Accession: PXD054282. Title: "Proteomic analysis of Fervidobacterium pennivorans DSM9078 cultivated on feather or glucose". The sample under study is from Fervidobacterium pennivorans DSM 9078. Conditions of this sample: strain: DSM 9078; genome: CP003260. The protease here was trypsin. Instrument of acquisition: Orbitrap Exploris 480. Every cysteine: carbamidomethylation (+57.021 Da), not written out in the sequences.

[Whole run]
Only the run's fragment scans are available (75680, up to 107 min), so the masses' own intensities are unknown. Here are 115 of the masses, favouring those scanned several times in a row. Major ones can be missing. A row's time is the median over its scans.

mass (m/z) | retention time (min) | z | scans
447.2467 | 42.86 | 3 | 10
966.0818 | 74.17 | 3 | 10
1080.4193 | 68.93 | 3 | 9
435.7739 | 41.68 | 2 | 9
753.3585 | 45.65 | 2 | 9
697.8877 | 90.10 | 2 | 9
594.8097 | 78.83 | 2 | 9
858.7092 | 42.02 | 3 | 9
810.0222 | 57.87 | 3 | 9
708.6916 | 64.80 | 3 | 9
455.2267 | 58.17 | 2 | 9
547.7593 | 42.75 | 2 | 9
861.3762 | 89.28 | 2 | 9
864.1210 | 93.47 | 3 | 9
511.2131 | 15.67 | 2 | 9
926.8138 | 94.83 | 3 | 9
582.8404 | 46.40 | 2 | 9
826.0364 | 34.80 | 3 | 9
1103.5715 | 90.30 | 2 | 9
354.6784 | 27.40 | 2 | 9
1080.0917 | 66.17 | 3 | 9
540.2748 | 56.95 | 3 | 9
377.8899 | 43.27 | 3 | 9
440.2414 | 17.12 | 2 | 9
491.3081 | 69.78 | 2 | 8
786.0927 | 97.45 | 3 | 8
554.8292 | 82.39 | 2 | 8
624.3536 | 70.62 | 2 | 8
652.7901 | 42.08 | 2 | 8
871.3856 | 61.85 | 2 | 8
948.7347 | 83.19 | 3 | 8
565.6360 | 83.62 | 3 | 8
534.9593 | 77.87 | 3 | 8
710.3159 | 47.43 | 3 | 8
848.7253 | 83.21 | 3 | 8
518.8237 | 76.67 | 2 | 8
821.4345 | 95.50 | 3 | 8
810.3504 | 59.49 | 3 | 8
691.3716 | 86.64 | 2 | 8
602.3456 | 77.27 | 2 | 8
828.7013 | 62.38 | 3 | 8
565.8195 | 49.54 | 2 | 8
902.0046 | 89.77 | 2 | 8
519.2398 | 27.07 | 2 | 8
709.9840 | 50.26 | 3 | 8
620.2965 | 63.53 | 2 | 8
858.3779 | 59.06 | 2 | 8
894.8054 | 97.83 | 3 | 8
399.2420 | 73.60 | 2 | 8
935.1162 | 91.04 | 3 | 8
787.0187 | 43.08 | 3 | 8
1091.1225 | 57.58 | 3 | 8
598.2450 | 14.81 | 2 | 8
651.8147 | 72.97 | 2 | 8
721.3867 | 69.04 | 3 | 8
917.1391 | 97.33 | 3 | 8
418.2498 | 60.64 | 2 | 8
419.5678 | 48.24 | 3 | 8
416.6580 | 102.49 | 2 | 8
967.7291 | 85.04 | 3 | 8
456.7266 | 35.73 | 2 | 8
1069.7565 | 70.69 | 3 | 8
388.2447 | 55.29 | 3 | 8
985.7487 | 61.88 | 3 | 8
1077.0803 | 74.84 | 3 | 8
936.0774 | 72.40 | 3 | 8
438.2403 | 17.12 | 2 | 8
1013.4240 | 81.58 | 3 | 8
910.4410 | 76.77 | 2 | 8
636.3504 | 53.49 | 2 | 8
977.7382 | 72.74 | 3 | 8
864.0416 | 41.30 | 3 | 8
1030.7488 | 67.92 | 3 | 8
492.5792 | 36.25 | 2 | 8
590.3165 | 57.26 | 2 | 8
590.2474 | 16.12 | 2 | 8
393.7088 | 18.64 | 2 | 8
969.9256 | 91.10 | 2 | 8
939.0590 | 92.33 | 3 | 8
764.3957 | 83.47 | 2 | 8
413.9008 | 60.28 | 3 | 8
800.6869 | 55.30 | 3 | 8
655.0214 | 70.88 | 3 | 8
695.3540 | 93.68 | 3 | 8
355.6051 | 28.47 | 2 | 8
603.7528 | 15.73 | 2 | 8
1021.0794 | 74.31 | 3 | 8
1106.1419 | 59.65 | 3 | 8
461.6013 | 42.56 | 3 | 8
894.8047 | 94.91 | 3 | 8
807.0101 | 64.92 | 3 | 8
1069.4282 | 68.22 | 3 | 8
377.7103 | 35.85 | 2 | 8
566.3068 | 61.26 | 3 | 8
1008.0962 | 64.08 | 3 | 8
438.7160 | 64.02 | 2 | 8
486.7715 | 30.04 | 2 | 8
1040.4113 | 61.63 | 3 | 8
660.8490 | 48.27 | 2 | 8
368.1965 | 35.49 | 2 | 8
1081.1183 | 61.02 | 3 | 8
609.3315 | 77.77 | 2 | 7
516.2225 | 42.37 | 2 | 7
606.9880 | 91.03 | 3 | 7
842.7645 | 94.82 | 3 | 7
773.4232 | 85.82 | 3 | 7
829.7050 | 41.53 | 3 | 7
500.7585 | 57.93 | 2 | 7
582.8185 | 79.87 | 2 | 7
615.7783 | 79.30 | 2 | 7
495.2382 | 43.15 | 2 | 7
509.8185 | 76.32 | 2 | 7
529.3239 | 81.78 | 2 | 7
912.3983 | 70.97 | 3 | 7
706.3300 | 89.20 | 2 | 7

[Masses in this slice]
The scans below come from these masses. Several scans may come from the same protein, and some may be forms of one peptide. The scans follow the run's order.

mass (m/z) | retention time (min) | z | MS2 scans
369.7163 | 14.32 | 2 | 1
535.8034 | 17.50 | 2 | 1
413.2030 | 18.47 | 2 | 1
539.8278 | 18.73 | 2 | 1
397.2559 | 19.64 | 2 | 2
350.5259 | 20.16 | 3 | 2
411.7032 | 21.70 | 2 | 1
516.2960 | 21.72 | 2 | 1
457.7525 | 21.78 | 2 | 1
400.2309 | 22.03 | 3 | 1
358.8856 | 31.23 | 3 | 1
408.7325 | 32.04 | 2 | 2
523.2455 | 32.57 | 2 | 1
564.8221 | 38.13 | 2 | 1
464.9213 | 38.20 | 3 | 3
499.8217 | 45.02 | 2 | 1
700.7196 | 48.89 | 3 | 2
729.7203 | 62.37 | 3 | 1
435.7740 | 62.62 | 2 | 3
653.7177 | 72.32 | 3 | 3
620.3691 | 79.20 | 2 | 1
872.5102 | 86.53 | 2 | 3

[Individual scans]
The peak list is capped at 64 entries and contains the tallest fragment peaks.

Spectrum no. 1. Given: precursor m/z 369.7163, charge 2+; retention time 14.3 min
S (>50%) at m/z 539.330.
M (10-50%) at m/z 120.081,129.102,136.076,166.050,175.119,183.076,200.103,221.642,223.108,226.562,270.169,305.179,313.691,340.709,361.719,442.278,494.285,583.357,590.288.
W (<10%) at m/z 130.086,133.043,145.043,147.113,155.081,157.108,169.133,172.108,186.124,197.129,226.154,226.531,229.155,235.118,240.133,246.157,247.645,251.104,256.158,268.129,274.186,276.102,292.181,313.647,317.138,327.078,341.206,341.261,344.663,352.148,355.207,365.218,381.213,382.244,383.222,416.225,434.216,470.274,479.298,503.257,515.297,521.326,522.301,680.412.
Peak annotations: 175.119 [y1 +R], 246.157 [y2 +A], 442.278 [y4 +PV], 221.642 [y4 2+], 539.330 [y5 +P], 270.169 [y5 2+], 200.103 [b2 +AQ], 157.108 [y1-H2O], 522.301 [y5-NH3], 183.076 [b2-NH3], 172.108 [a2], 365.218 [int(PPVA)]
Sequence: AQPPVAR, probability 0.85
From: Translation initiation factor IF-3 (infC, H9UA51)

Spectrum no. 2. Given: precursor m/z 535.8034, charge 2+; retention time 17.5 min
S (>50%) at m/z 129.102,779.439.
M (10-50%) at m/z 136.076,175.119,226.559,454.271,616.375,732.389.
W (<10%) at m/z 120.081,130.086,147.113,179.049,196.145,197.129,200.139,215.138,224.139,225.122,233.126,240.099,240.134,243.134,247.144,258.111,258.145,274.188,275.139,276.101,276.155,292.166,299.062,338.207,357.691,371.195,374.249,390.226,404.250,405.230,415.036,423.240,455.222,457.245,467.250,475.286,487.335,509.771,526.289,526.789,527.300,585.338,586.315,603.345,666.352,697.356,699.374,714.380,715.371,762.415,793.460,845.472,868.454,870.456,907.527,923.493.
Peak annotations: 175.119 [y1 +R], 374.249 [y3 +AK], 487.335 [y4 +L], 616.375 [y5 +E], 779.439 [y6 +Y], 390.226 [y6 2+], 907.527 [y7 +K], 454.271 [y7 2+], 292.166 [b2 +YK], 455.222 [b3 +Y], 697.356 [b5 +EL], 762.415 [y6-NH3], 275.139 [b2-NH3], 526.789 [precursor-H2O 2+], 136.076 [Imm-Y]
Sequence: YKYELAKR, probability 0.99
From: Translation initiation factor IF-3 (infC, H9UA51)

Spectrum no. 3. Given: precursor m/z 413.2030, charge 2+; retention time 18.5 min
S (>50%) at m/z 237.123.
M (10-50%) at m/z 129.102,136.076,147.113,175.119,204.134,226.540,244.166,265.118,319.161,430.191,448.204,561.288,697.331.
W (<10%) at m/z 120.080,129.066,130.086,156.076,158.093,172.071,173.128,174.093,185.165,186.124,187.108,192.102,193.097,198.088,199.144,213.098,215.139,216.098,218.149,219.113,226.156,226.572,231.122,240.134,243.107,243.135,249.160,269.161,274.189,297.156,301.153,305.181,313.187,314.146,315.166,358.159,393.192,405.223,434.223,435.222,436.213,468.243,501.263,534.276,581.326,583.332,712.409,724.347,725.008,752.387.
Peak annotations: 147.113 [y1 +K], 204.134 [y2 +G], 319.161 [y3 +D], 448.204 [y4 +E], 561.288 [y5 +I], 724.347 [y6 +Y], 265.118 [b2 +TY], 129.102 [y1-H2O], 130.086 [y1-NH3], 186.124 [y2-H2O], 187.108 [y2-NH3], 301.153 [y3-H2O], 430.191 [y4-H2O], 237.123 [a2], 215.139 [int(IE-CO)], 243.135 [int(IE)], 358.159 [int(IED)], 136.076 [Imm-Y]
Sequence: TYIEDGK, probability 0.99
From: Small ribosomal subunit protein uS8 (rpsH, H9UD83)

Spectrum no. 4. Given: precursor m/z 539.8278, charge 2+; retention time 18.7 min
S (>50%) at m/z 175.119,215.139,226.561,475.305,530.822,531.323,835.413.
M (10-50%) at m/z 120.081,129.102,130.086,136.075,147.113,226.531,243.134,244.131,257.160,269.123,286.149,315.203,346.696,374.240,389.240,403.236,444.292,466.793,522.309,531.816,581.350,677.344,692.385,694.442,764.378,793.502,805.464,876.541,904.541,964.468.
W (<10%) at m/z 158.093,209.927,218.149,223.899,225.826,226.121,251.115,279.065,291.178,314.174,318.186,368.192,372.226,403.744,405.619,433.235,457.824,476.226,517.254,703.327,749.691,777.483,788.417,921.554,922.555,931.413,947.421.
Peak annotations: 175.119 [y1 +R], 444.292 [y4 +GIV], 581.350 [y5 +H], 291.178 [y5 2+], 694.442 [y6 +I], 793.502 [y7 +V], 475.305 [y8 2+ +R], 286.149 [b2 +ER], 318.186 [b5 2+ +VIH], 692.385 [b6 +G], 346.696 [b6 2+], 805.464 [b7 +I], 403.236 [b7 2+], 904.541 [b8 +V], 158.093 [y1-NH3], 257.160 [y2-NH3], 466.793 [y8-NH3 2+], 269.123 [b2-NH3], 368.192 [b3-NH3], 876.541 [a8], 530.822 [precursor-H2O 2+]
Sequence: ERVIHGIVR, probability 0.99
From: Small ribosomal subunit protein uS8 (rpsH, H9UD83)
Likely also present: LEASSSENIK/2 at m/z 539.28, with 147.113 [y1], 243.134 [b2], 374.240 [y3], 677.344 [y6], 764.378 [y7], 835.413 [y8]

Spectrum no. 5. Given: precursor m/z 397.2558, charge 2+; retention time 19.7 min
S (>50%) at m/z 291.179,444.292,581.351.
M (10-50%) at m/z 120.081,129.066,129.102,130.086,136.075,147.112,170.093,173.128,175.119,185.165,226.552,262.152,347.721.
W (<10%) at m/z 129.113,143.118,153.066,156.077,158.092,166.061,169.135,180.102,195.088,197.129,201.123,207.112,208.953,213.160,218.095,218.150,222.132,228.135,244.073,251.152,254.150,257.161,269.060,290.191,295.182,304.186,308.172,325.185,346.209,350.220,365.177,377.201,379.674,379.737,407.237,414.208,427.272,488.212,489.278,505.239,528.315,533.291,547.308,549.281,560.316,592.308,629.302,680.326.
Against scan 4, this peptide measures about 285.14 Da lighter. The peaks in common include that scan's y1, y4, y5 and y5 2+. Moved by the same mass: scan 4's b6 to 407.237 (b4 here).
Peak annotations: 175.119 [y1 +R], 444.292 [y4 +GIV], 581.351 [y5 +H], 291.179 [y5 2+], 347.721 [y6 2+ +I], 213.160 [b2 +VI], 350.220 [b3 +H], 407.237 [b4 +G], 158.092 [y1-NH3], 257.161 [y2-NH3], 185.165 [a2], 195.088 [int(HG)], 251.152 [int(IH)], 308.172 [int(IHG)], 129.113 [Imm-R]
Sequence: VIHGIVR, probability 0.65
From: Small ribosomal subunit protein uS8 (rpsH, H9UD83), if the peptide is right

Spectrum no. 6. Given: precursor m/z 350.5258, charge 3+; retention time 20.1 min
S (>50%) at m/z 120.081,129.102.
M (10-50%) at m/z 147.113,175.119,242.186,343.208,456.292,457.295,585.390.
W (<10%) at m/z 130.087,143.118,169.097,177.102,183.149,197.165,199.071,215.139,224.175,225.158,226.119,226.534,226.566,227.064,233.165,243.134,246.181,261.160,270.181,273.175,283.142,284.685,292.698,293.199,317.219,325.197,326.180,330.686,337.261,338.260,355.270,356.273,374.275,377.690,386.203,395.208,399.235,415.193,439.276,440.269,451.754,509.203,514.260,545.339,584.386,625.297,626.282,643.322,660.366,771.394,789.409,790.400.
Peak annotations: 147.113 [y1 +K], 246.181 [y2 +V], 374.275 [y3 +K], 545.339 [y5 +GN], 273.175 [y5 2+], 660.366 [y6 +D], 330.686 [y6 2+], 789.409 [y7 +E], 395.208 [y7 2+], 451.754 [y8 2+ +L], 261.160 [b2 +FL], 129.102 [y1-H2O], 130.087 [y1-NH3], 771.394 [y7-H2O], 386.203 [y7-H2O 2+], 233.165 [a2], 399.235 [int(GNKV)], 415.193 [int(DGNK)], 120.081 [Imm-F]
Sequence: FLEDGNKVK, probability 0.99
From: Translation initiation factor IF-3 (infC, H9UA51)

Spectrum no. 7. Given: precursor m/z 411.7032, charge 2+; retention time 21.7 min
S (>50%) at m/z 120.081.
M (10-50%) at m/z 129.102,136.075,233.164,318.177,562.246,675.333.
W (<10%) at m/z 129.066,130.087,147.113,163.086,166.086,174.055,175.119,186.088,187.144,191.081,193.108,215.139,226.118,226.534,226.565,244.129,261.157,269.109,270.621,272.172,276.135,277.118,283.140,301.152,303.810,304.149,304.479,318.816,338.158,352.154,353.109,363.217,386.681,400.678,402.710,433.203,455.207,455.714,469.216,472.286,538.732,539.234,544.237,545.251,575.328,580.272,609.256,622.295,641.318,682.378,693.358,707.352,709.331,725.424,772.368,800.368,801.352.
Compared with scan 6, the neutral mass is about 227.16 Da lighter. Shared peaks include that scan's b2 and y1. Moved by the same mass: scan 6's y5 to 318.177 (y3 here), y6 to 433.203 (y4 here).
Peak annotations: 147.113 [y1 +K], 318.177 [y3 +GN], 433.203 [y4 +D], 675.333 [y6 +LE], 261.157 [b2 +FL], 562.246 [b5 +EDG], 129.102 [y1-H2O], 130.087 [y1-NH3], 244.129 [y2-NH3], 301.152 [y3-NH3], 544.237 [b5-H2O], 233.164 [a2], 120.081 [Imm-F]
Sequence: FLEDGNK, probability 0.99
From: Translation initiation factor IF-3 (infC, H9UA51)

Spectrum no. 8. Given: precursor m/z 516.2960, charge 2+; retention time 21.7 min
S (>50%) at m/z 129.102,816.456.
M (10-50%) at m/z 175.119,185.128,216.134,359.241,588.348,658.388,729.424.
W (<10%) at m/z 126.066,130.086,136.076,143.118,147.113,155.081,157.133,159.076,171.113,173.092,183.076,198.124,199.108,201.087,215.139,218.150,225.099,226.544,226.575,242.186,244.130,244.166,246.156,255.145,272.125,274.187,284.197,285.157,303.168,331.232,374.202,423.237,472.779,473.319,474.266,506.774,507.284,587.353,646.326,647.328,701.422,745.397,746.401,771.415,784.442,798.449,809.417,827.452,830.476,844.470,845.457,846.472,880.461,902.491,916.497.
Peak annotations: 175.119 [y1 +R], 246.156 [y2 +A], 359.241 [y3 +L], 474.266 [y4 +D], 587.353 [y5 +I], 658.388 [y6 +A], 729.424 [y7 +A], 816.456 [y8 +S], 472.779 [y9 2+ +K], 216.134 [b2 +SK], 303.168 [b3 +S], 374.202 [b4 +A], 798.449 [y8-H2O], 198.124 [b2-H2O], 199.108 [b2-NH3], 285.157 [b3-H2O], 157.133 [int(AI-CO)], 159.076 [int(SA)], 185.128 [int(AI)]
Sequence: SKSAAIDLAR, probability 0.99
From: Translation initiation factor IF-3 (infC, H9UA51)

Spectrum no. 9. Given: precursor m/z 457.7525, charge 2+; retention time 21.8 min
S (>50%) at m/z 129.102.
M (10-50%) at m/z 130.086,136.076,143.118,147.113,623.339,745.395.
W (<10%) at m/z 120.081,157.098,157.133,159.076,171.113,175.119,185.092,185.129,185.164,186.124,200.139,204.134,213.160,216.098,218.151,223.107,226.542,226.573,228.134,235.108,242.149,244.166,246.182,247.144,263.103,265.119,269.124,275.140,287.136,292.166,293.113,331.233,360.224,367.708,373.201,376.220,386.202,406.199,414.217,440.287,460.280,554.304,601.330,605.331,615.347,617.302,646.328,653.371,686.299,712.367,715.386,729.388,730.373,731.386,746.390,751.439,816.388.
Against scan 2, this peptide measures about 156.10 Da lighter. Shared peaks include that scan's b2. Moved by the same mass: that scan's y3 to 218.151 (y2 here), y4 to 331.233 (y3 here), y5 to 460.280 (y4 here), y6 to 623.339 (y5 here), y7 to 751.439 (y6 here).
Peak annotations: 147.113 [y1 +K], 218.151 [y2 +A], 331.233 [y3 +L], 460.280 [y4 +E], 623.339 [y5 +Y], 751.439 [y6 +K], 376.220 [y6 2+], 292.166 [b2 +YK], 129.102 [y1-H2O], 130.086 [y1-NH3], 200.139 [y2-H2O], 605.331 [y5-H2O], 367.708 [y6-NH3 2+], 275.140 [b2-NH3], 406.199 [int(YEL)], 136.076 [Imm-Y]
Sequence: YKYELAK, probability 0.99
From: Translation initiation factor IF-3 (infC, H9UA51)

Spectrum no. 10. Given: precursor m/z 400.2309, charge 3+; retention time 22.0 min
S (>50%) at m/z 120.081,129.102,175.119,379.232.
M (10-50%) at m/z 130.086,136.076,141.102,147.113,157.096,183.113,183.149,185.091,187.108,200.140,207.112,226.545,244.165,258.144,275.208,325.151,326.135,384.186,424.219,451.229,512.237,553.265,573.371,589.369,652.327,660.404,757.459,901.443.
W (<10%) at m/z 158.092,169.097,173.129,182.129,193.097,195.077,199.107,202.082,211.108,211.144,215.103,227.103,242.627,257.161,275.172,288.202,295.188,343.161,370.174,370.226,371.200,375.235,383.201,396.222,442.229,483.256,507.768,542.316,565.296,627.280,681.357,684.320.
Peak annotations: 147.113 [y1 +K], 275.208 [y2 +K], 589.369 [y5 +SNL], 295.188 [y5 2+], 660.404 [y6 +A], 757.459 [y7 +P], 379.232 [y7 2+], 343.161 [b3 +QVD], 442.229 [b4 +V], 129.102 [y1-H2O], 130.086 [y1-NH3], 370.226 [y7-H2O 2+], 211.108 [b2-NH3], 325.151 [b3-H2O], 326.135 [b3-NH3], 424.219 [b4-H2O], 200.140 [a2], 370.174 [int(PASN)], 483.256 [int(PASNL)]
Sequence: QVDVPASNLKK, probability 0.99
From: Small ribosomal subunit protein uS8 (rpsH, H9UD83)

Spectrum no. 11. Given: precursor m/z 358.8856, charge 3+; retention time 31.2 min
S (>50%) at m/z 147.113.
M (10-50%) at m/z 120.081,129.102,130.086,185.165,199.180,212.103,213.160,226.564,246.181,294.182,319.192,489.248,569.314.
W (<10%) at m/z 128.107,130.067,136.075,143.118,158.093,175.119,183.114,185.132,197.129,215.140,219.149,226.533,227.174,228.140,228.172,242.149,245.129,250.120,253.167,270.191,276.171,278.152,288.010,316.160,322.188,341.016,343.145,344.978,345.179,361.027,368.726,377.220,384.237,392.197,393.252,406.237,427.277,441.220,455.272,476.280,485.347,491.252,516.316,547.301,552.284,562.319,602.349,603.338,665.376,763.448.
Peak annotations: 147.113 [y1 +K], 294.182 [y2 +F], 393.252 [y3 +V], 197.129 [y3 2+], 270.191 [b2 +IR], 384.237 [b3 +N], 455.272 [b4 +A], 228.140 [b4 2+], 569.314 [b5 +N], 129.102 [y1-H2O], 130.086 [y1-NH3], 276.171 [y2-H2O], 253.167 [b2-NH3], 552.284 [b5-NH3], 665.376 [b6-NH3], 427.277 [a4], 120.081 [Imm-F]
Sequence: IRNANLVFK, probability 0.99
From: Small ribosomal subunit protein uS8 (rpsH, H9UD83)

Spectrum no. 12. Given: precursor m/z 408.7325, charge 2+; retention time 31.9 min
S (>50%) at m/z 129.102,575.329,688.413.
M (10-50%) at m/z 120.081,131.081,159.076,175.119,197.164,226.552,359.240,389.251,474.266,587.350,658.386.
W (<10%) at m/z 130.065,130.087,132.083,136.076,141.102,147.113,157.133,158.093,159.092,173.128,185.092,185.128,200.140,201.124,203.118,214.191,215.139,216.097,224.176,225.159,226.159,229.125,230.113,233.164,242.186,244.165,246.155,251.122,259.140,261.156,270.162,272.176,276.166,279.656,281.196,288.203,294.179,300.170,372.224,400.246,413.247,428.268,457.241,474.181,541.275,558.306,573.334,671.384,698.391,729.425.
Against scan 8, this peptide measures about 215.13 Da lighter. Shared peaks include that scan's y1, y2, y3, y4, y5, y6 and y7. Shifted by that mass: scan 8's b4 to 159.076 (b2 here).
Peak annotations: 175.119 [y1 +R], 246.155 [y2 +A], 359.240 [y3 +L], 474.266 [y4 +D], 587.350 [y5 +I], 294.179 [y5 2+], 658.386 [y6 +A], 729.425 [y7 +A], 159.076 [b2 +SA], 230.113 [b3 +A], 158.093 [y1-NH3], 457.241 [y4-NH3], 131.081 [a2], 132.083 [a2 13C]
Sequence: SAAIDLAR, probability 0.99
From: Translation initiation factor IF-3 (infC, H9UA51)

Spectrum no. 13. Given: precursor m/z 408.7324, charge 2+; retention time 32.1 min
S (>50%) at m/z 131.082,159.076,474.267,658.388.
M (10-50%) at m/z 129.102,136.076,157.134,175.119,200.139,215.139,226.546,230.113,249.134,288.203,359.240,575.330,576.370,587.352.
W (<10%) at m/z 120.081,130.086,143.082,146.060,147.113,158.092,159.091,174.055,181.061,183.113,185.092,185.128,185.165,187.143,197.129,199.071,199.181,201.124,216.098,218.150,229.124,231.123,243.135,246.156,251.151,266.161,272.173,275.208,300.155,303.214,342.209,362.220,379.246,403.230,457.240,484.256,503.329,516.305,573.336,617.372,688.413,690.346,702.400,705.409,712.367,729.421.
The same precursor as scan 12 and at about the same time. The peaks in common include that scan's b3, y1, y2, y3, y4, y5, y6 and y7.
Peak annotations: 175.119 [y1 +R], 246.156 [y2 +A], 359.240 [y3 +L], 474.267 [y4 +D], 587.352 [y5 +I], 658.388 [y6 +A], 729.421 [y7 +A], 159.076 [b2 +SA], 230.113 [b3 +A], 158.092 [y1-NH3], 342.209 [y3-NH3], 457.240 [y4-NH3], 229.124 [y4-NH3 2+], 131.082 [a2], 143.082 [int(AA)], 157.134 [int(AI-CO)], 185.128 [int(AI)], 300.155 [int(AID)]
Sequence: SAAIDLAR, probability 0.99
From: Translation initiation factor IF-3 (infC, H9UA51)

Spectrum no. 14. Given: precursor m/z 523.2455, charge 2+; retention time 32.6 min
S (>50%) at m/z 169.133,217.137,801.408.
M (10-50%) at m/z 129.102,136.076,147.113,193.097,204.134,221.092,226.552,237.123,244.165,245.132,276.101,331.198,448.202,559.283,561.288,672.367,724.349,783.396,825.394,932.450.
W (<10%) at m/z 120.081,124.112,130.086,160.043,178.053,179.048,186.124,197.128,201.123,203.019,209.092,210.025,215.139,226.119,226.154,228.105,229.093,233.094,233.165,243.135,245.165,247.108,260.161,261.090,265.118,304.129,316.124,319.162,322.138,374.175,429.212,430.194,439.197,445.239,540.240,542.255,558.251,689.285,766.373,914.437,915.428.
Compared with scan 3, this peptide measures about 220.09 Da heavier. Recurring here: scan 3's y1, y2, y3, y4, y5 and y6.
Peak annotations: 147.113 [y1 +K], 204.134 [y2 +G], 319.162 [y3 +D], 448.202 [y4 +E], 561.288 [y5 +I], 724.349 [y6 +Y], 825.394 [y7 +T], 221.092 [b2 +GY], 322.138 [b3 +T], 129.102 [y1-H2O], 130.086 [y1-NH3], 186.124 [y2-H2O], 430.194 [y4-H2O], 304.129 [b3-H2O], 193.097 [a2], 136.076 [Imm-Y]
Sequence: GYTYIEDGK, probability 0.99
From: Small ribosomal subunit protein uS8 (rpsH, H9UD83)
Likely also present: LMELNNSPK/2 at m/z 523.27, with 244.165 [y2], 245.132 [b2], 331.198 [y3], 374.175 [b3], 445.239 [y4], 559.283 [y5], 672.367 [y6], 801.408 [y7], 932.450 [y8]

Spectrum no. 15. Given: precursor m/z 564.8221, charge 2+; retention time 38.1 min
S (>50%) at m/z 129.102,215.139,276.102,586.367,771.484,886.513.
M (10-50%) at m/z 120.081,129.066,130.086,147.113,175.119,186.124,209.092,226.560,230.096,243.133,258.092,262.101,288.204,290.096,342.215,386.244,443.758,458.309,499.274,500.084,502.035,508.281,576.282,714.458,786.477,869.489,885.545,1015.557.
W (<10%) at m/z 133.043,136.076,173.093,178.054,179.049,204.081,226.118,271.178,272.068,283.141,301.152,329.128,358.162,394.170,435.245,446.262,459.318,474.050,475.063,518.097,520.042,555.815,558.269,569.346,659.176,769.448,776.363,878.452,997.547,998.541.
Peak annotations: 175.119 [y1 +R], 288.204 [y2 +L], 458.309 [y4 +GI], 586.367 [y5 +Q], 714.458 [y6 +K], 771.484 [y7 +G], 386.244 [y7 2+], 886.513 [y8 +D], 443.758 [y8 2+], 1015.557 [y9 +E], 508.281 [y9 2+], 243.133 [b2 +IE], 358.162 [b3 +D], 271.178 [y2-NH3], 569.346 [y5-NH3], 869.489 [y8-NH3], 435.245 [y8-NH3 2+], 997.547 [y9-H2O], 499.274 [y9-H2O 2+], 215.139 [a2], 555.815 [precursor-H2O 2+], 186.124 [int(GK)], 301.152 [int(DGK)]
Sequence: IEDGKQGILR, probability 0.99
From: Small ribosomal subunit protein uS8 (rpsH, H9UD83)

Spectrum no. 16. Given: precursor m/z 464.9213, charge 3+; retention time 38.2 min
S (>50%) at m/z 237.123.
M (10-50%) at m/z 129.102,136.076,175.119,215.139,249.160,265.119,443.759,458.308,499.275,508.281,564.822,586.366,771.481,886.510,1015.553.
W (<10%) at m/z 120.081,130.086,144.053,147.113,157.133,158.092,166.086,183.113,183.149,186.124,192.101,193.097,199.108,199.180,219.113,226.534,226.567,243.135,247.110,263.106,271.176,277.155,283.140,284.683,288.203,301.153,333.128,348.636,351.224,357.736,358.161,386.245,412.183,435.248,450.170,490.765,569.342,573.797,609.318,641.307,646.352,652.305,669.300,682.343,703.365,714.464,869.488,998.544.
Against scan 15, the neutral mass is about 264.11 Da heavier. Shared peaks include scan 15's y5, y6, y7, y7 2+, y8, y8 2+, y9 and y9 2+.
Peak annotations: 175.119 [y1 +R], 288.203 [y2 +L], 458.308 [y4 +GI], 586.366 [y5 +Q], 714.464 [y6 +K], 357.736 [y6 2+], 771.481 [y7 +G], 386.245 [y7 2+], 886.510 [y8 +D], 443.759 [y8 2+], 1015.553 [y9 +E], 508.281 [y9 2+], 564.822 [y10 2+ +I], 646.352 [y11 2+ +Y], 265.119 [b2 +TY], 158.092 [y1-NH3], 271.176 [y2-NH3], 569.342 [y5-NH3], 869.488 [y8-NH3], 435.248 [y8-NH3 2+], 499.275 [y9-H2O 2+], 247.110 [b2-H2O], 237.123 [a2], 186.124 [int(GK)], 215.139 [int(IE-CO)], 243.135 [int(IE)], 249.160 [int(YI-CO)], 277.155 [int(YI)], 301.153 [int(DGK)], 358.161 [int(IED)], 136.076 [Imm-Y]
Sequence: TYIEDGKQGILR, probability 0.99
From: Small ribosomal subunit protein uS8 (rpsH, H9UD83)

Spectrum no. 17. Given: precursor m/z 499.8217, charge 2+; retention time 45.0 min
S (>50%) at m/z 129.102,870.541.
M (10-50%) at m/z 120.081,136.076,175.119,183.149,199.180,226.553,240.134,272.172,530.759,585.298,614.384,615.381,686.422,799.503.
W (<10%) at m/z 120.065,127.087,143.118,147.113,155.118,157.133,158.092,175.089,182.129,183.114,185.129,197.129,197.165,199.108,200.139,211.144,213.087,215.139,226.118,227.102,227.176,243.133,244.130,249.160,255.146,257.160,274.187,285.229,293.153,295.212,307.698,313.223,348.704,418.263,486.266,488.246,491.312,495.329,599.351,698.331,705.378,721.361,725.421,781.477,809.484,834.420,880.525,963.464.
Peak annotations: 175.119 [y1 +R], 274.187 [y2 +V], 615.381 [y5 +DIL], 686.422 [y6 +A], 799.503 [y7 +I], 870.541 [y8 +A], 200.139 [b2 +KA], 313.223 [b3 +I], 158.092 [y1-NH3], 257.160 [y2-NH3], 182.129 [b2-H2O], 183.114 [b2-NH3], 295.212 [b3-H2O], 285.229 [a3], 491.312 [precursor-NH3 2+]
Sequence: KAIADILVR, probability 0.99
From: Small ribosomal subunit protein uS8 (rpsH, H9UD83)
Likely also present: ITDRIPLTPSEPR/3 at m/z 498.95, with 215.139 [b2], 272.172 [y2], 486.266 [b4], 488.246 [y4], 585.298 [y5], 599.351 [b5], 809.484 [b7]

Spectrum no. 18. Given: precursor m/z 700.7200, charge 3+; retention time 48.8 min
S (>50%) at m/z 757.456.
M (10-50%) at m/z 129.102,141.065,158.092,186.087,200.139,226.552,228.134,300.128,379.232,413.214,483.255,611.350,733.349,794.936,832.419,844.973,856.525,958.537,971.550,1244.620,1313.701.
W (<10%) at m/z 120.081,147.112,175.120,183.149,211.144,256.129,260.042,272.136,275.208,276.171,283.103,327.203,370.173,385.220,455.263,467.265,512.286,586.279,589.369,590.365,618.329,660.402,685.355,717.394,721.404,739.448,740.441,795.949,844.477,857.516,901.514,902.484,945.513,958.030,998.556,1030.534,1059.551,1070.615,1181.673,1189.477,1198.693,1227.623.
Relative to scan 10, this peptide measures about 901.47 Da heavier. The peaks in common include scan 10's y1, y2, y5, y6, y7 and y7 2+. Moved by the same mass: that scan's b3 to 1244.620 (b11 here).
Peak annotations: 147.112 [y1 +K], 275.208 [y2 +K], 589.369 [y5 +SNL], 660.402 [y6 +A], 757.456 [y7 +P], 379.232 [y7 2+], 856.525 [y8 +V], 971.550 [y9 +D], 1070.615 [y10 +V], 1198.693 [y11 +Q], 1313.701 [y12 +D], 721.404 [y13 2+ +K], 794.936 [y14 2+ +F], 844.477 [y15 2+ +V], 958.030 [y17 2+ +NL], 186.087 [b2 +NA], 300.128 [b3 +N], 413.214 [b4 +L], 512.286 [b5 +V], 902.484 [b8 +FKD], 1030.534 [b9 +Q], 1244.620 [b11 +VD], 129.102 [y1-H2O], 739.448 [y7-H2O], 740.441 [y7-NH3], 283.103 [b3-NH3], 385.220 [b7-H2O 2+], 158.092 [a2], 272.136 [a3], 200.139 [int(NL-CO)], 228.134 [int(NL)], 256.129 [int(PAS)], 276.171 [int(FK)], 327.203 [int(NLV)], 370.173 [int(PASN)], 483.255 [int(PASNL)], 611.350 [int(PASNLK)], 120.081 [Imm-F], 844.973 [y15 2+ 13C], 958.537 [y17 2+ 13C]
Sequence: NANLVFKDQVDVPASNLKK, probability 0.99
From: Small ribosomal subunit protein uS8 (rpsH, H9UD83)

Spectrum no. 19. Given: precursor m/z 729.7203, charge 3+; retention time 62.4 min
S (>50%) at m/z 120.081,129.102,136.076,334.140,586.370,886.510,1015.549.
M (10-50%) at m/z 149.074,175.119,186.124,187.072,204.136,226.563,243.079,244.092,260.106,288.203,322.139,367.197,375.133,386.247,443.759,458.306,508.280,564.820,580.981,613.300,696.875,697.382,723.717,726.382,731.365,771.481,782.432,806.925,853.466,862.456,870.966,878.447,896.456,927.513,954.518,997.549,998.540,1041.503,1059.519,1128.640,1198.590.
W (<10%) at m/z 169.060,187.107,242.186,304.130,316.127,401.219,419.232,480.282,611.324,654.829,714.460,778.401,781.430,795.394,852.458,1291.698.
Relative to scan 16, this peptide measures about 794.40 Da heavier. Recurring here: scan 16's y6, y7, y7 2+, y8, y8 2+, y9, y9 2+ and y10 2+. Moved by the same mass: that scan's b2 to 1059.519 (b9 here).
Peak annotations: 175.119 [y1 +R], 288.203 [y2 +L], 458.306 [y4 +GI], 586.370 [y5 +Q], 714.460 [y6 +K], 771.481 [y7 +G], 386.247 [y7 2+], 886.510 [y8 +D], 443.759 [y8 2+], 1015.549 [y9 +E], 508.280 [y9 2+], 1128.640 [y10 +I], 564.820 [y10 2+], 1291.698 [y11 +Y], 696.875 [y12 2+ +T], 778.401 [y13 2+ +Y], 806.925 [y14 2+ +G], 870.966 [y15 2+ +K], 927.513 [y16 2+ +I], 187.072 [b2 +EG], 334.140 [b3 +F], 795.394 [b7], 896.456 [b8 +T], 1059.519 [b9 +Y], 997.549 [y9-H2O], 998.540 [y9-NH3], 862.456 [y15-NH3 2+], 169.060 [b2-H2O], 316.127 [b3-H2O], 878.447 [b8-H2O], 1041.503 [b9-H2O], 723.717 [precursor-H2O 3+], 186.124 [int(KG)], 242.186 [int(IK)], 304.130 [int(GYT-H2O)], 322.139 [int(GYT)], 120.081 [Imm-F], 136.076 [Imm-Y], 697.382 [y12 2+ 13C]
Sequence: EGFIKGYTYIEDGKQGILR, probability 0.99
From: Small ribosomal subunit protein uS8 (rpsH, H9UD83)

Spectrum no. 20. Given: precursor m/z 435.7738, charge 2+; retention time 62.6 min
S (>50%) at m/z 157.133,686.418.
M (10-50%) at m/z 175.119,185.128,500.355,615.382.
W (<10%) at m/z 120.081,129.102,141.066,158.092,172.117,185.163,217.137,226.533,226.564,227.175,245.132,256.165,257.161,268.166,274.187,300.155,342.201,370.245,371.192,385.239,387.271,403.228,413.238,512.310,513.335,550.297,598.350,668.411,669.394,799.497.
Against scan 17, the neutral mass is about 128.10 Da lighter. The peaks in common include scan 17's y1, y2, y5, y6 and y7. Moved by the same mass: scan 17's b3 to 185.128 (b2 here).
Peak annotations: 175.119 [y1 +R], 274.187 [y2 +V], 387.271 [y3 +L], 500.355 [y4 +I], 615.382 [y5 +D], 686.418 [y6 +A], 799.497 [y7 +I], 185.128 [b2 +AI], 256.165 [b3 +A], 371.192 [b4 +D], 158.092 [y1-NH3], 257.161 [y2-NH3], 370.245 [y3-NH3], 598.350 [y5-NH3], 668.411 [y6-H2O], 669.394 [y6-NH3], 157.133 [a2], 227.175 [int(IL)], 300.155 [int(IAD)], 342.201 [int(DIL)], 413.238 [int(IADI)]
Sequence: AIADILVR, probability 0.99
From: Small ribosomal subunit protein uS8 (rpsH, H9UD83)

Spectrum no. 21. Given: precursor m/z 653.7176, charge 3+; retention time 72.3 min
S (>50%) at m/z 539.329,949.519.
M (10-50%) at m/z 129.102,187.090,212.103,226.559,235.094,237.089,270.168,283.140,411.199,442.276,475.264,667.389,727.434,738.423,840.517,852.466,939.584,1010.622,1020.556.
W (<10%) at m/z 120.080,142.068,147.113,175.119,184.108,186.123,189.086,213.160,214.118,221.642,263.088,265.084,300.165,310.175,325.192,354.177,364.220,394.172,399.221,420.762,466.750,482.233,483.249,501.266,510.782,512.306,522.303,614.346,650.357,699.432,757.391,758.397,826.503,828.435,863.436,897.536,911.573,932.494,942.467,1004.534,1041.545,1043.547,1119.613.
Relative to scan 1, this peptide measures about 1220.71 Da heavier. Shared peaks include scan 1's y1, y4, y4 2+, y5 and y5 2+.
Peak annotations: 175.119 [y1 +R], 442.276 [y4 +PVA], 221.642 [y4 2+], 539.329 [y5 +P], 270.168 [y5 2+], 667.389 [y6 +Q], 738.423 [y7 +A], 852.466 [y8 +N], 949.519 [y9 +P], 475.264 [y9 2+], 1020.556 [y10 +A], 510.782 [y10 2+], 501.266 [b5], 614.346 [b6 +L], 727.434 [b7 +I], 364.220 [b7 2+], 840.517 [b8 +L], 420.762 [b8 2+], 939.584 [b9 +V], 1010.622 [b10 +A], 522.303 [y5-NH3], 650.357 [y6-NH3], 932.494 [y9-NH3], 466.750 [y9-NH3 2+], 184.108 [int(PN-CO)], 186.123 [int(KG)], 212.103 [int(PN)], 213.160 [int(LV)], 283.140 [int(APN)], 354.177 [int(APNA)], 399.221 [int(GLDL)], 411.199 [int(PNAQ)]
Sequence: SKGLDLILVAPNAQPPVAR, probability 0.99
From: Translation initiation factor IF-3 (infC, H9UA51)

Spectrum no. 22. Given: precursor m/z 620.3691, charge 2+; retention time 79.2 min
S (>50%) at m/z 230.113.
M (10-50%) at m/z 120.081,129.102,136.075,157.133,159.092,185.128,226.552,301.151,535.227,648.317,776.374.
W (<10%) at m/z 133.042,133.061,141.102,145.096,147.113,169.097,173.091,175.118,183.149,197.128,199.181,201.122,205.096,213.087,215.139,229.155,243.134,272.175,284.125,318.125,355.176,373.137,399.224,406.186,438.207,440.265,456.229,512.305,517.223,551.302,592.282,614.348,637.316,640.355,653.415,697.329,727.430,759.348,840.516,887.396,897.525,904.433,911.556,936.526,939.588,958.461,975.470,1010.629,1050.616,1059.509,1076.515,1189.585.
Against scan 21, this peptide measures about 719.41 Da lighter. The peaks in common include scan 21's b6, b7, b8, b9 and b10. Shifted by that mass: scan 21's y8 to 133.061 (y1 here), y9 to 230.113 (y2 here), y10 to 301.151 (y3 here).
Peak annotations: 133.061 [y1 +N], 230.113 [y2 +P], 301.151 [y3 +A], 614.348 [b6], 727.430 [b7 +I], 840.516 [b8 +L], 939.588 [b9 +V], 1010.629 [b10 +A], 213.087 [y2-NH3], 284.125 [y3-NH3], 399.224 [int(GLDL)]
Sequence: SKGLDLILVAPN, probability 0.99
From: Translation initiation factor IF-3 (infC, H9UA51)

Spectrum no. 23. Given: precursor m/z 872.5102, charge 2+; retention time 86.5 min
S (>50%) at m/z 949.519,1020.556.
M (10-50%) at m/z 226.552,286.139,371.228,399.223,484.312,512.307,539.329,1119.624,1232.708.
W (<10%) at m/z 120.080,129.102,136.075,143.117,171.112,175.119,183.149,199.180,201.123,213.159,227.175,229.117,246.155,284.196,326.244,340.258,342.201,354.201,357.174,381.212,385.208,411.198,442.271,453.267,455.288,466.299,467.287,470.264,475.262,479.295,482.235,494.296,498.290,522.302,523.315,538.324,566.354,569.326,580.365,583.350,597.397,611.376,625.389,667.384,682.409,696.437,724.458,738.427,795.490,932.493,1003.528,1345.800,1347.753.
Relative to scan 21, the neutral mass is about 215.13 Da lighter. Recurring here: that scan's y1, y5, y6, y7, y9, y9 2+ and y10. Moved by the same mass: that scan's b5 to 286.139 (b3 here), b6 to 399.223 (b4 here), b7 to 512.307 (b5 here), b8 to 625.389 (b6 here), b9 to 724.458 (b7 here).
Peak annotations: 175.119 [y1 +R], 246.155 [y2 +A], 539.329 [y5 +PPV], 667.384 [y6 +Q], 738.427 [y7 +A], 949.519 [y9 +PN], 475.262 [y9 2+], 1020.556 [y10 +A], 1119.624 [y11 +V], 1232.708 [y12 +L], 1345.800 [y13 +I], 171.112 [b2 +GL], 286.139 [b3 +D], 399.223 [b4 +L], 512.307 [b5 +I], 625.389 [b6 +L], 724.458 [b7 +V], 795.490 [b8 +A], 522.302 [y5-NH3], 932.493 [y9-NH3], 1003.528 [y10-NH3], 381.212 [b4-H2O], 494.296 [b5-H2O], 143.117 [a2], 371.228 [a4], 484.312 [a5], 597.397 [a6], 199.180 [int(LI-CO)], 201.123 [int(LD-CO)], 213.159 [int(LV)], 227.175 [int(LI)], 229.117 [int(LD)], 284.196 [int(LVA)], 326.244 [int(ILV)], 340.258 [int(LIL)], 342.201 [int(LDL)], 411.198 [int(PNAQ)], 455.288 [int(LDLI)]
Sequence: GLDLILVAPNAQPPVAR, probability 0.99
From: Translation initiation factor IF-3 (infC, H9UA51)

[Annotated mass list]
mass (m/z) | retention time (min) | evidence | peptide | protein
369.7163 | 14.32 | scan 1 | AQPPVAR | infC
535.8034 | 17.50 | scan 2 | YKYELAKR | infC
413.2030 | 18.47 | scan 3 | TYIEDGK | rpsH
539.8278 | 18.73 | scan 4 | ERVIHGIVR | rpsH
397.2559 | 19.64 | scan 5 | VIHGIVR (uncertain) | rpsH, if the peptide is right
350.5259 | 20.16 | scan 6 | FLEDGNKVK | infC
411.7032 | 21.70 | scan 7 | FLEDGNK | infC
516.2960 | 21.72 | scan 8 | SKSAAIDLAR | infC
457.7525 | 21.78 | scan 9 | YKYELAK | infC
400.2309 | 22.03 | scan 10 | QVDVPASNLKK | rpsH
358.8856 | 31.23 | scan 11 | IRNANLVFK | rpsH
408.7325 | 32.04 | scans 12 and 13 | SAAIDLAR | infC
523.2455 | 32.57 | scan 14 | GYTYIEDGK | rpsH
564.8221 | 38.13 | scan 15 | IEDGKQGILR | rpsH
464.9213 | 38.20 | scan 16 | TYIEDGKQGILR | rpsH
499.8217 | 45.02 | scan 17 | KAIADILVR | rpsH
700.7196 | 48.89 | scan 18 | NANLVFKDQVDVPASNLKK | rpsH
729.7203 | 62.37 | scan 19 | EGFIKGYTYIEDGKQGILR | rpsH
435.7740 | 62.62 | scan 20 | AIADILVR | rpsH
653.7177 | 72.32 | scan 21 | SKGLDLILVAPNAQPPVAR | infC
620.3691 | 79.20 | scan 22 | SKGLDLILVAPN | infC
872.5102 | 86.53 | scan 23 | GLDLILVAPNAQPPVAR | infC

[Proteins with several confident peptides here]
- Scans 1, 2, 6, 7, 8, 9, 12, 13, 21, 22 and 23: 10 peptides of Translation initiation factor IF-3 (infC, H9UA51). These scans cover residues 13-41, 48-55 and 92-100 of its 153 residues.
- Scans 3, 4, 10, 11, 14, 15, 16, 17, 18, 19 and 20: 11 peptides of Small ribosomal subunit protein uS8 (rpsH, H9UD83). These scans cover residues 13-60 and 73-81 of its 134 residues. Scan 5 may belong here too.